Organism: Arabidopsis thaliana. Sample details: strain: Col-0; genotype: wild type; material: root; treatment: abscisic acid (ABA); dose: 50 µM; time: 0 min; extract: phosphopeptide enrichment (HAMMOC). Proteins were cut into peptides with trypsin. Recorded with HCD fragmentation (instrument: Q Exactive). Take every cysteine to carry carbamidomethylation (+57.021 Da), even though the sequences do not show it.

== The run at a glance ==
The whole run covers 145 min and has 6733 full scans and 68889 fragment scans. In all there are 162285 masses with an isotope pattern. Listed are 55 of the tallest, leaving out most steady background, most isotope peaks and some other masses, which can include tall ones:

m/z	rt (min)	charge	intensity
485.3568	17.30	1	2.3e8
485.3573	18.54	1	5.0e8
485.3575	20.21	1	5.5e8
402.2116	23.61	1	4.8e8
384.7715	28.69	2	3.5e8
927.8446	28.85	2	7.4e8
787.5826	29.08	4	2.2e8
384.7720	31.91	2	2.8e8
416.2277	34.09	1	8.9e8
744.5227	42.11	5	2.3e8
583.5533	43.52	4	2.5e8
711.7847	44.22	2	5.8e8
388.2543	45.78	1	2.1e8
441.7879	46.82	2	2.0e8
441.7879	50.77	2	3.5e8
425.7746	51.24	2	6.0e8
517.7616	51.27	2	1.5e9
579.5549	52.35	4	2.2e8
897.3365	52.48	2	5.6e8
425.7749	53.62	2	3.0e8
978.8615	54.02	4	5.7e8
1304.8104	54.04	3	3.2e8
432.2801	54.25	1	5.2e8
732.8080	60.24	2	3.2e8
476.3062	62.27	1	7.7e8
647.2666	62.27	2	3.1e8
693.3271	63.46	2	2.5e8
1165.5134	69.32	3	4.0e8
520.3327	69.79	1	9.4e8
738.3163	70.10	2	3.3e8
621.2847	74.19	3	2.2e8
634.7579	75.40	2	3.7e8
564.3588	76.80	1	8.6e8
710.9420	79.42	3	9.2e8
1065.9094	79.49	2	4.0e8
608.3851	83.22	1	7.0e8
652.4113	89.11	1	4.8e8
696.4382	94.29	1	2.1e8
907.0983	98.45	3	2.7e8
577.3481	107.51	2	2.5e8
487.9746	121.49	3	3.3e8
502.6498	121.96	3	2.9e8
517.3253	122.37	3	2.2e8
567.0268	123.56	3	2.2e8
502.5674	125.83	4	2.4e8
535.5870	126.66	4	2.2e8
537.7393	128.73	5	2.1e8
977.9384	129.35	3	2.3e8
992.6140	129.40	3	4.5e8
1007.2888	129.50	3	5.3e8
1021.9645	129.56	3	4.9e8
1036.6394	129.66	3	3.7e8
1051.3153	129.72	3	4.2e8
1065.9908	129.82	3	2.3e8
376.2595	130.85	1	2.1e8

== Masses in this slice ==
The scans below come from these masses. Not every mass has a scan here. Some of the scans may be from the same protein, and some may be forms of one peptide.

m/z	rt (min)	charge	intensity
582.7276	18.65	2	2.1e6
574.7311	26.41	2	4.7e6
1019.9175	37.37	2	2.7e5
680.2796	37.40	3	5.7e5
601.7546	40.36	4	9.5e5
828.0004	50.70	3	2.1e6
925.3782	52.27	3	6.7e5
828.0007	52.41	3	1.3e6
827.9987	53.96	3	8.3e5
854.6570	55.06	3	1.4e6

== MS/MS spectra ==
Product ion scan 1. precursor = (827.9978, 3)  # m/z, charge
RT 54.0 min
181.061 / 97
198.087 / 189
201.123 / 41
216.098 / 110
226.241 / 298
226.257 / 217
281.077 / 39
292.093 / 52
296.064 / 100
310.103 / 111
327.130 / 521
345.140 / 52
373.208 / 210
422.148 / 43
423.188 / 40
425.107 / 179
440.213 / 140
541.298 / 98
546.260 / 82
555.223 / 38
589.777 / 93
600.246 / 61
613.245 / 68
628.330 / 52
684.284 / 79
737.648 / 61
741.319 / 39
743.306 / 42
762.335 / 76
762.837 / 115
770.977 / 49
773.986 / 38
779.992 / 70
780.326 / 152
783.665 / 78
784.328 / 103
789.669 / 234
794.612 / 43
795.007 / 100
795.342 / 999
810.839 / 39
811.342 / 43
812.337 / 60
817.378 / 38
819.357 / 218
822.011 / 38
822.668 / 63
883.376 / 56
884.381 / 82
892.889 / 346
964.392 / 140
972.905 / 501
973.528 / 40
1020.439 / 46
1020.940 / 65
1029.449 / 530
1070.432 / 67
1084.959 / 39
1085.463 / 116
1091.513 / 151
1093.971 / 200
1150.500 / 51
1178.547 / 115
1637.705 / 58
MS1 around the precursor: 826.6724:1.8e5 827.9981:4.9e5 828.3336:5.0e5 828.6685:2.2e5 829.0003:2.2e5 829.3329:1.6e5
Labelled peaks: 198.087 b2-H3PO4, 296.064 b2, 327.130 b3-H3PO4, 373.208 y3, 422.148 internal CFN, 425.107 b3, 440.213 b4-H3PO4, 541.298 y5, 546.260 y10++, 589.777 y11++, 600.246 b5-H3PO4, 628.330 y6, 762.335 y14++, 762.837 y14++ isotope, 795.342 precursor-H3PO4+++, 810.839 y15-NH3++, 811.342 y15-NH3++ isotope, 819.357 y15++, 884.381 y16-NH3++, 892.889 y16++, 964.392 y17-NH3++, 972.905 y17++, 1020.439 y18-H2O++, 1020.940 y18-NH3++, 1029.449 y18++, 1084.959 y19-H2O++, 1085.463 y19-NH3++, 1091.513 y10, 1093.971 y19++, 1178.547 y11, 1637.705 y15
Interpretation: S(+79.97)QELCFNSEESPNDHSPAPEK (99%)
Source protein: ABC transporter B family member 6 (ABCB6, Q8LPT1)

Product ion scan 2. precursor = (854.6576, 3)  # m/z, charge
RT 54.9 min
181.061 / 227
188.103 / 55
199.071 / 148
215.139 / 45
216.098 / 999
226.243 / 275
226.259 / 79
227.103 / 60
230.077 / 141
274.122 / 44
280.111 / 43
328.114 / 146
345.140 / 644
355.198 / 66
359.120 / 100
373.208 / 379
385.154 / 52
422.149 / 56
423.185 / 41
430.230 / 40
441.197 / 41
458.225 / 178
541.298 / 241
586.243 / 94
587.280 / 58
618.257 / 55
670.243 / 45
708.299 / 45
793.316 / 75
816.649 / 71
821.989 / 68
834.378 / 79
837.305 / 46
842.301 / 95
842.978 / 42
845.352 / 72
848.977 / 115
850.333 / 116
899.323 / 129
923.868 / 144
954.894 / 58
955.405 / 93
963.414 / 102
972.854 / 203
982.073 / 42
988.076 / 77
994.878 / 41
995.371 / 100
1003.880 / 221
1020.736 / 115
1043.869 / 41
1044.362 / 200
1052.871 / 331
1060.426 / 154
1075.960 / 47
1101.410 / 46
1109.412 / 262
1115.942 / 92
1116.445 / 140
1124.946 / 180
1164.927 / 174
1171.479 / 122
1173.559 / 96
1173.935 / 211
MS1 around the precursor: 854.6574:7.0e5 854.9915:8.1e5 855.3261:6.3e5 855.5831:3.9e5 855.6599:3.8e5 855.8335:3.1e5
Against scan 1, this peptide measures about 79.98 Da heavier. The peaks in common include that scan's y3 and y5. Shifted by that mass, divided by the ion's charge: that scan's y6 to 708.299, y10 to 1171.479, y10++ to 586.243.
Labelled peaks: 188.103 a2, 199.071 b2-NH3, 216.098 b2, 227.103 internal PE, 230.077 internal ND, 274.122 internal LC, 328.114 b3-NH3, 345.140 b3, 355.198 y3-H2O, 373.208 y3, 422.149 internal CFN, 423.185 y7++, 430.230 a4, 441.197 b4-NH3, 458.225 b4, 541.298 y5, 586.243 y10++, 618.257 b5, 708.299 y6, 793.316 y14-H3PO4++, 842.301 y14++, 845.352 y7, 848.977 precursor-NH3+++, 850.333 y15-H3PO4++, 899.323 y15++, 923.868 y16-H3PO4++, 972.854 y16++, 1003.880 y17-H3PO4++, 1043.869 y17-H2O++, 1044.362 y17-NH3++, 1052.871 y17++, 1060.426 y18-H3PO4++, 1109.412 y18++, 1124.946 y19-H3PO4++, 1164.927 y19-H2O++, 1171.479 y10, 1173.935 y19++
Interpretation: SQELCFNSEES(+79.97)PNDHS(+79.97)PAPEK (75%); alternatively SQELCFNS(+79.97)EESPNDHS(+79.97)PAPEK (20%)
Source protein: ABC transporter B family member 6 (ABCB6, Q8LPT1)

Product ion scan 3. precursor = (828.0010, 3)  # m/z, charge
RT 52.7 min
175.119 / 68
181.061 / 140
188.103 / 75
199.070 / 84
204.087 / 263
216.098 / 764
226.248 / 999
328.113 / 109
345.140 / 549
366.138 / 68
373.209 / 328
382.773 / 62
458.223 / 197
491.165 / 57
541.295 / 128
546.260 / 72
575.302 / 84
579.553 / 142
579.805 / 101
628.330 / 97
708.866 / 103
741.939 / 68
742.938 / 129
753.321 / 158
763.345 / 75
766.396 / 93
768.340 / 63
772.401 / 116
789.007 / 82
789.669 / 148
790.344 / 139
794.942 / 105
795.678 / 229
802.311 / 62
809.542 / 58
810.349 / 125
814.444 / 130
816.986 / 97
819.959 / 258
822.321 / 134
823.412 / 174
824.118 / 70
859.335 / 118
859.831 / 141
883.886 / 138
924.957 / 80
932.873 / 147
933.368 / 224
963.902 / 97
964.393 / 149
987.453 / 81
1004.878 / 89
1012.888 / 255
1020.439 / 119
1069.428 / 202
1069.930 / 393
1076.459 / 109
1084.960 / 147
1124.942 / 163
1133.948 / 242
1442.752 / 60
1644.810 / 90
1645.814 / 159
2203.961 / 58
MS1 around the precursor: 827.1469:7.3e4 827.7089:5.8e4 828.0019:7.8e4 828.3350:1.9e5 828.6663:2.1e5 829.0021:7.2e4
Same precursor as scan 1. A modification may sit on another residue here, which would move the fragments between the two sites. Recurring here: scan 1's y3, y5, y6 and y10++.
Labelled peaks: 188.103 a2, 199.070 b2-NH3, 216.098 b2, 328.113 b3-NH3, 345.140 b3, 373.209 y3, 458.223 b4, 541.295 y5, 546.260 y10++, 628.330 y6, 753.321 y14-H3PO4++, 802.311 y14++, 810.349 y15-H3PO4++, 822.321 precursor-NH3+++, 859.335 y15++, 859.831 y15++ isotope, 883.886 y16-H3PO4++, 932.873 y16++, 933.368 y16++ isotope, 963.902 y17-H3PO4++, 1012.888 y17++, 1020.439 y18-H3PO4++, 1069.428 y18++, 1069.930 y18++ isotope, 1084.960 y19-H3PO4++, 1124.942 y19-H2O++, 1133.948 y19++
Interpretation: SQELCFNSEES(+79.97)PNDHSPAPEK (80%); alternatively SQELCFNS(+79.97)EESPNDHSPAPEK (15%)
Source protein: ABC transporter B family member 6 (ABCB6, Q8LPT1)

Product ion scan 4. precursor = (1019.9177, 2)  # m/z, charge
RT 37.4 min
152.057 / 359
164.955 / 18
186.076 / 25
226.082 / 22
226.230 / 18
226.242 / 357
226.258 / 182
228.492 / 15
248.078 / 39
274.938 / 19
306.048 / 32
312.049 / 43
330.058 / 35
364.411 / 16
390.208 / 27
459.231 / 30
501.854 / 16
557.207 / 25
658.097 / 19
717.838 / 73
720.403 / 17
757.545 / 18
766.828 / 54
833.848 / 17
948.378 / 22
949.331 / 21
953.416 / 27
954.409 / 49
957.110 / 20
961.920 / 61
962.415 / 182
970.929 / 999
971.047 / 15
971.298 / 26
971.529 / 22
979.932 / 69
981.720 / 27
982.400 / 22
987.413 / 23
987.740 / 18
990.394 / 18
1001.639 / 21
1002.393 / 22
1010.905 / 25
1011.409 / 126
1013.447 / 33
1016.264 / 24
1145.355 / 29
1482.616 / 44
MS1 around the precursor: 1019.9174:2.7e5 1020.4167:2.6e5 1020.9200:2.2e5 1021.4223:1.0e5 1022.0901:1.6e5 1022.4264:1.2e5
Labelled peaks: 390.208 y4, 459.231 y5-H3PO4, 557.207 y5, 717.838 y14-H3PO4++, 766.828 y14++, 970.929 precursor-H3PO4++, 1010.905 precursor-H2O++, 1011.409 b9, 1482.616 b13
Interpretation: NYNDSAAFQAERDS(+79.97)SAGR (55%); alternatively NYNDSAAFQAERDSS(+79.97)AGR (5%); alternatively something else (40%)
Source protein: ABC transporter B family member 6 (ABCB6, Q8LPT1), if the peptide is right

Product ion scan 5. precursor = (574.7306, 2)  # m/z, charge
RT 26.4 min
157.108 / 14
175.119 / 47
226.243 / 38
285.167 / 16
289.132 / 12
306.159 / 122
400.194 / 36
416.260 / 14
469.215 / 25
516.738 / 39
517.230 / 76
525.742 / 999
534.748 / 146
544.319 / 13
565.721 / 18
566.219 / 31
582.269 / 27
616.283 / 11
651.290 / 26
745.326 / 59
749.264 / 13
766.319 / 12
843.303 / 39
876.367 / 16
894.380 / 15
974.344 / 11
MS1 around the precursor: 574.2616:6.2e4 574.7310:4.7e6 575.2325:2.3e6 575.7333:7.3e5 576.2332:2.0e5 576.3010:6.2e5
Labelled peaks: 157.108 y1-H2O, 175.119 y1, 285.167 b2, 289.132 y2-NH3, 306.159 y2, 400.194 b3, 469.215 b4-H3PO4, 525.742 precursor-H3PO4++, 565.721 precursor-H2O++, 566.219 precursor-NH3++, 582.269 y4, 616.283 b5-H3PO4, 651.290 y5-H3PO4, 745.326 b6-H3PO4, 749.264 y5, 766.319 y6-H3PO4, 843.303 b6, 876.367 b7-H3PO4, 894.380 y7-H3PO4, 974.344 b7
Interpretation: RQDS(+79.97)FEMR (99%)
Source protein: ABC transporter B family member 6 (ABCB6, Q8LPT1) (or a close relative)

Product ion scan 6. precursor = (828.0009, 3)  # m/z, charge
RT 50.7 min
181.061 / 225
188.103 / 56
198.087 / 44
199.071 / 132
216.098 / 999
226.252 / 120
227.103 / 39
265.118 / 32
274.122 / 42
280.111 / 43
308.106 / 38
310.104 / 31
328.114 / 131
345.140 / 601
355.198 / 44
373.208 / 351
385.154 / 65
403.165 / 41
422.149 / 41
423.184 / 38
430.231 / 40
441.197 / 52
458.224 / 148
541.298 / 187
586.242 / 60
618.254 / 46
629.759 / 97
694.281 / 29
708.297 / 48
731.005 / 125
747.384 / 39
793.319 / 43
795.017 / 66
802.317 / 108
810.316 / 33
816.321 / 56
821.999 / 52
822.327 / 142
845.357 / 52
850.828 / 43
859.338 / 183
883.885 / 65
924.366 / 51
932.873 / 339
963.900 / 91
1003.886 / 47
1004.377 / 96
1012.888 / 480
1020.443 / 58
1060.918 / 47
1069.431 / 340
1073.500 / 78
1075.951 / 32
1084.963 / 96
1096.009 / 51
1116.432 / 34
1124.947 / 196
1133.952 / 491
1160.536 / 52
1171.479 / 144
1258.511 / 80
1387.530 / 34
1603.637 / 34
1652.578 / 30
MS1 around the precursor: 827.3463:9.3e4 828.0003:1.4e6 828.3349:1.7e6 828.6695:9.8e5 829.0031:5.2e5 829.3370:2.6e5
Labelled peaks: 188.103 a2, 198.087 b2-H2O, 199.071 b2-NH3, 216.098 b2, 227.103 internal PE, 274.122 internal LC, 280.111 internal CF-CO, 308.106 internal CF, 328.114 b3-NH3, 345.140 b3, 355.198 y3-H2O, 373.208 y3, 385.154 internal ELC-H2O, 403.165 internal ELC, 422.149 internal CFN, 423.184 y7++, 430.231 a4, 441.197 b4-NH3, 458.224 b4, 541.298 y5, 586.242 y10++, 618.254 b5, 629.759 y11++, 694.281 y12++, 708.297 y6, 747.384 y7-H3PO4, 793.319 y14-H2O++, 802.317 y14++, 821.999 precursor-H2O+++, 822.327 precursor-NH3+++, 845.357 y7, 850.828 y15-NH3++, 859.338 y15++, 883.885 y16-H3PO4++, 924.366 y16-NH3++, 932.873 y16++, 963.900 y17-H3PO4++, 1003.886 y17-H2O++, 1004.377 y17-NH3++, 1012.888 y17++, 1020.443 y18-H3PO4++, 1060.918 y18-NH3++, 1069.431 y18++, 1073.500 y10-H3PO4, 1084.963 y19-H3PO4++, 1124.947 y19-H2O++, 1133.952 y19++, 1160.536 y11-H3PO4, 1171.479 y10, 1258.511 y11, 1603.637 y14
Interpretation: SQELCFNSEESPNDHS(+79.97)PAPEK (99%)
Source protein: ABC transporter B family member 6 (ABCB6, Q8LPT1)

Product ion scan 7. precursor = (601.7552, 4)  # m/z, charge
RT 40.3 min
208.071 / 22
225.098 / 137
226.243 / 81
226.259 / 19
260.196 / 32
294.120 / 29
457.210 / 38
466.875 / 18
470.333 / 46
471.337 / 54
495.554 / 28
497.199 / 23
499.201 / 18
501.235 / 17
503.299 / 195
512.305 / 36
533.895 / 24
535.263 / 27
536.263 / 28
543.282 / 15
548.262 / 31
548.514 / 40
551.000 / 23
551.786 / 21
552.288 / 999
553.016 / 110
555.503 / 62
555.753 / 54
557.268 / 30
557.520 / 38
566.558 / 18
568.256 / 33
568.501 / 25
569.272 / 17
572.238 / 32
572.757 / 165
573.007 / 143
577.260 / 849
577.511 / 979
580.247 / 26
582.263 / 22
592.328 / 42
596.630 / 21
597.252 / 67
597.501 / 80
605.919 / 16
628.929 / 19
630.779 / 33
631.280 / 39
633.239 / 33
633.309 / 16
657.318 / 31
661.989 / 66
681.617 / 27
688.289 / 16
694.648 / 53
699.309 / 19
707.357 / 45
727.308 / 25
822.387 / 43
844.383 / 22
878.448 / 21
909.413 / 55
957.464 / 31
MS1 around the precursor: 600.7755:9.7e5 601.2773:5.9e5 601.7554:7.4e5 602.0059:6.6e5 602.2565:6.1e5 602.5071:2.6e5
Labelled peaks: 225.098 b2, 294.120 b3-H3PO4, 497.199 b8-H3PO4++, 499.201 b12+++, 566.558 b14+++, 577.260 precursor-H3PO4++++, 577.511 precursor-H3PO4++++ isotope, 592.328 y6, 597.252 precursor-H2O++++, 597.501 precursor-NH3++++, 630.779 b11-H3PO4++, 631.280 b11-H3PO4++ isotope, 657.318 y13++, 699.309 b12-H3PO4++, 707.357 y7, 727.308 y19+++, 822.387 y8, 909.413 y9
Interpretation: SHS(+79.97)QTFS(+79.97)RPLGHSDDTSASVK (50%); alternatively SHS(+79.97)QT(+79.97)FSRPLGHSDDTSASVK (30%); alternatively SHSQT(+79.97)FS(+79.97)RPLGHSDDTSASVK (5%)
Source protein: ABC transporter B family member 6 (ABCB6, Q8LPT1)

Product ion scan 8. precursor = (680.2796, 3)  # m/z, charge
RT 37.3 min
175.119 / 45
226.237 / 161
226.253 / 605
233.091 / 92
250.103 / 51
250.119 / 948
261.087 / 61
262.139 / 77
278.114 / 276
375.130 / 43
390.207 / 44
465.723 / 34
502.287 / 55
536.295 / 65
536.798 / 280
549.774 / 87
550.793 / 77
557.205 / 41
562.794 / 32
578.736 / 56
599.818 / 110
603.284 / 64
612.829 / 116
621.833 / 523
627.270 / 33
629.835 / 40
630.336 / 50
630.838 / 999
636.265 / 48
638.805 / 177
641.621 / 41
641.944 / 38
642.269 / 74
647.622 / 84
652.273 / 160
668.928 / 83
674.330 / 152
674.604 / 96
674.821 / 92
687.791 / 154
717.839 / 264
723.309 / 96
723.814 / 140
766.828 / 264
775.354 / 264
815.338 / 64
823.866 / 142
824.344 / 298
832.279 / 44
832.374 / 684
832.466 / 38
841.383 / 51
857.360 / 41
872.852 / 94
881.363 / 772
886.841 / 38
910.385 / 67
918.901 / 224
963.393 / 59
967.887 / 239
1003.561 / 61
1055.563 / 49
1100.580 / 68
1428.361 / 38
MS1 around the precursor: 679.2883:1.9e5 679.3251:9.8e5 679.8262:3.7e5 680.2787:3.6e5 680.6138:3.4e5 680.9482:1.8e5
Labelled peaks: 175.119 y1, 250.119 a2, 261.087 b2-NH3, 278.114 b2, 375.130 b3-NH3, 390.207 y4, 465.723 y9-H3PO4++, 557.205 y5, 578.736 y10++, 603.284 y11-H3PO4++, 638.805 y12-H3PO4++, 647.622 precursor-H3PO4+++, 652.273 y11++, 674.330 y13-H3PO4++, 674.604 precursor-NH3+++, 687.791 y12++, 717.839 y14-H3PO4++, 723.309 y13++, 723.814 y13++ isotope, 766.828 y14++, 775.354 y15-H3PO4++, 815.338 y15-H2O++, 824.344 y15++, 832.374 y16-H3PO4++, 872.852 y16-NH3++, 881.363 y16++
Interpretation: NYNDSAAFQAERDS(+79.97)SAGR (85%); alternatively NYNDSAAFQAERDSS(+79.97)AGR (10%)
Source protein: ABC transporter B family member 6 (ABCB6, Q8LPT1)

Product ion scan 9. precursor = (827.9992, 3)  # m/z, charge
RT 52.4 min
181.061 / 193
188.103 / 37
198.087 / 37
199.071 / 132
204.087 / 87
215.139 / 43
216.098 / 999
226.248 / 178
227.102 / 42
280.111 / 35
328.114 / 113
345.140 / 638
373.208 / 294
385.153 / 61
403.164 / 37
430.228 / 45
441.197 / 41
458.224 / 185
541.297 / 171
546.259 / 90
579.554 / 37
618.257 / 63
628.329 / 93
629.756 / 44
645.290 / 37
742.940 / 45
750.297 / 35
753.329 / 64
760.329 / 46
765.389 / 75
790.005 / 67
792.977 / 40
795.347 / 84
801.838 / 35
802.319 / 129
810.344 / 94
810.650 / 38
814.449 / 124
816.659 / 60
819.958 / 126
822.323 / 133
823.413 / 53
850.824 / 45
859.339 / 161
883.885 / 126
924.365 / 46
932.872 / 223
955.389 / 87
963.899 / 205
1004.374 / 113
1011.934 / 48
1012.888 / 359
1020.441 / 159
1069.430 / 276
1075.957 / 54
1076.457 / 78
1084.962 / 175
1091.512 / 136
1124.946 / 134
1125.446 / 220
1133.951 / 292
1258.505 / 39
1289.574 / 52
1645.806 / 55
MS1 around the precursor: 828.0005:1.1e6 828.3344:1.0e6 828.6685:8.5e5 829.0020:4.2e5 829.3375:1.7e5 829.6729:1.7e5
The same precursor as scan 1, but 2 min earlier. A modification may sit on another residue here, which would move the fragments between the two sites. Shared peaks include that scan's y3, y5, y6, y10 and y10++.
Labelled peaks: 188.103 a2, 198.087 b2-H2O, 199.071 b2-NH3, 216.098 b2, 227.102 internal PE, 328.114 b3-NH3, 345.140 b3, 373.208 y3, 385.153 internal ELC-H2O, 403.164 internal ELC, 430.228 a4, 441.197 b4-NH3, 458.224 b4, 541.297 y5, 546.259 y10++, 618.257 b5, 628.329 y6, 629.756 y11++, 645.290 y12-H3PO4++, 753.329 y14-H3PO4++, 765.389 y7, 795.347 precursor-H3PO4+++, 802.319 y14++, 810.344 y15-H3PO4++, 822.323 precursor-NH3+++, 850.824 y15-NH3++, 859.339 y15++, 883.885 y16-H3PO4++, 924.365 y16-NH3++, 932.872 y16++, 963.899 y17-H3PO4++, 1004.374 y17-NH3++, 1012.888 y17++, 1020.441 y18-H3PO4++, 1069.430 y18++, 1084.962 y19-H3PO4++, 1091.512 y10, 1124.946 y19-H2O++, 1125.446 y19-NH3++, 1133.951 y19++, 1258.505 y11, 1289.574 y12-H3PO4
Interpretation: SQELCFNSEES(+79.97)PNDHSPAPEK (99%)
Source protein: ABC transporter B family member 6 (ABCB6, Q8LPT1)

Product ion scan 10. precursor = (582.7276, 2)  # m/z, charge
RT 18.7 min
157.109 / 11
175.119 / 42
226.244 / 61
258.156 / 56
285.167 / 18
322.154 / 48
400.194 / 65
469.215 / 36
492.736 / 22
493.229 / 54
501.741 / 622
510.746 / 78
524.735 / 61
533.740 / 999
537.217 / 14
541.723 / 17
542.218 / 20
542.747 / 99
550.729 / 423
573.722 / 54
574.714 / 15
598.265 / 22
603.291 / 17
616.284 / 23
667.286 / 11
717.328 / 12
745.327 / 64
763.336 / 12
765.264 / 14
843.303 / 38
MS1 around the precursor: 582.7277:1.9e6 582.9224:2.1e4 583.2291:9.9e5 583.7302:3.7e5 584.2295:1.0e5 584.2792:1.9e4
Against scan 5, the neutral mass is about 15.99 Da heavier. The peaks in common include that scan's b2, b3, b6 and y1. Shifted by that mass: that scan's y2 to 322.154, y4 to 598.265, y5 to 765.264.
Labelled peaks: 157.109 y1-H2O, 175.119 y1, 258.156 y2-CH4SO, 285.167 b2, 322.154 y2, 400.194 b3, 469.215 b4-H3PO4, 533.740 precursor-H3PO4++, 550.729 precursor-CH4SO++, 573.722 precursor-H2O++, 598.265 y4, 616.284 b5-H3PO4, 667.286 y5-H3PO4, 745.327 b6-H3PO4, 765.264 y5, 843.303 b6
Interpretation: RQDS(+79.97)FEM(+15.99)R (99%)
Source protein: ABC transporter B family member 6 (ABCB6, Q8LPT1) (or a close relative)

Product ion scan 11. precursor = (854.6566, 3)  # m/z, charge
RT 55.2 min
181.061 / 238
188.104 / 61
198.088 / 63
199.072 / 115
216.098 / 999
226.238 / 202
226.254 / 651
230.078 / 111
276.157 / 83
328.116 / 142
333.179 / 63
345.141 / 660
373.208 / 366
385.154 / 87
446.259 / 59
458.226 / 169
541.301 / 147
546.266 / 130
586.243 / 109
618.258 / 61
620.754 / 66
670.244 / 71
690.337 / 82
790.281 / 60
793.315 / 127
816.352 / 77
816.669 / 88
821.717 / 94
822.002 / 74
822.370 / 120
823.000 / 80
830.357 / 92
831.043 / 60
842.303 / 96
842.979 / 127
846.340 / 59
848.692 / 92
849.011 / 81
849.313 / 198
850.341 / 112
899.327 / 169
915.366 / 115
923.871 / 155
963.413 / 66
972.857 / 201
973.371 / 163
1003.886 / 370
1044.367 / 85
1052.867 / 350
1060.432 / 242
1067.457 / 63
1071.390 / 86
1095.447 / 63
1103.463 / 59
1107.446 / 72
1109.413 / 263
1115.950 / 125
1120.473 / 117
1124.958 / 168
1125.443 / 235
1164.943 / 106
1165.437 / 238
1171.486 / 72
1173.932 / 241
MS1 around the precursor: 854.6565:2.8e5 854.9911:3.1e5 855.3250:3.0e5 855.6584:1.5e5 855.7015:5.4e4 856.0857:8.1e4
Relative to scan 6, the neutral mass is about 79.97 Da heavier. Recurring here: scan 6's b2, b3, b4, b5, y3, y5, y10 and y10++. Shifted by that mass, divided by the ion's charge: that scan's y14++ to 842.303, y15++ to 899.327, y16++ to 972.857, y17++ to 1052.867, y18++ to 1109.413.
Labelled peaks: 188.104 a2, 198.088 b2-H2O, 199.072 b2-NH3, 216.098 b2, 230.078 internal ND, 276.157 y2, 328.116 b3-NH3, 345.141 b3, 373.208 y3, 458.226 b4, 541.301 y5, 586.243 y10++, 618.258 b5, 620.754 y11-H3PO4++, 790.281 y13-NH3++, 793.315 y14-H3PO4++, 822.002 precursor-H3PO4+++, 842.303 y14++, 850.341 y15-H3PO4++, 899.327 y15++, 923.871 y16-H3PO4++, 972.857 y16++, 1003.886 y17-H3PO4++, 1044.367 y17-NH3++, 1052.867 y17++, 1060.432 y18-H3PO4++, 1095.447 b9, 1109.413 y18++, 1124.958 y19-H3PO4++, 1164.943 y19-H2O++, 1165.437 y19-NH3++, 1171.486 y10, 1173.932 y19++
Interpretation: SQELCFNSEES(+79.97)PNDHS(+79.97)PAPEK (98%)
Source protein: ABC transporter B family member 6 (ABCB6, Q8LPT1)

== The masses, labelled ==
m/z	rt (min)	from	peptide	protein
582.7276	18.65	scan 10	RQDS(+79.97)FEM(+15.99)R	ABCB6 (or a close relative)
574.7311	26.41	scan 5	RQDS(+79.97)FEMR	ABCB6 (or a close relative)
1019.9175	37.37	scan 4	NYNDSAAFQAERDS(+79.97)SAGR (uncertain)	ABCB6, if the peptide is right
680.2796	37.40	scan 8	NYNDSAAFQAERDS(+79.97)SAGR (site uncertain)	ABCB6
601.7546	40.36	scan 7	SHS(+79.97)QTFS(+79.97)RPLGHSDDTSASVK (site uncertain)	ABCB6
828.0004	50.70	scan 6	SQELCFNSEESPNDHS(+79.97)PAPEK	ABCB6
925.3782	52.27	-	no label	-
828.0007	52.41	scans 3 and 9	SQELCFNSEES(+79.97)PNDHSPAPEK	ABCB6
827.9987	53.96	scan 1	S(+79.97)QELCFNSEESPNDHSPAPEK	ABCB6
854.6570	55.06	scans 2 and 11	SQELCFNSEES(+79.97)PNDHS(+79.97)PAPEK	ABCB6

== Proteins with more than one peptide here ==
- Scans 1, 2, 3, 5, 6, 7, 8, 9, 10 and 11: 4 peptides of ABC transporter B family member 6 (ABCB6, Q8LPT1). These scans cover residues 661-678, 703-723, 742-749 and 788-808 of its 1407 residues. 1 of the peptides could also come from a close relative. Scan 4 may belong here too.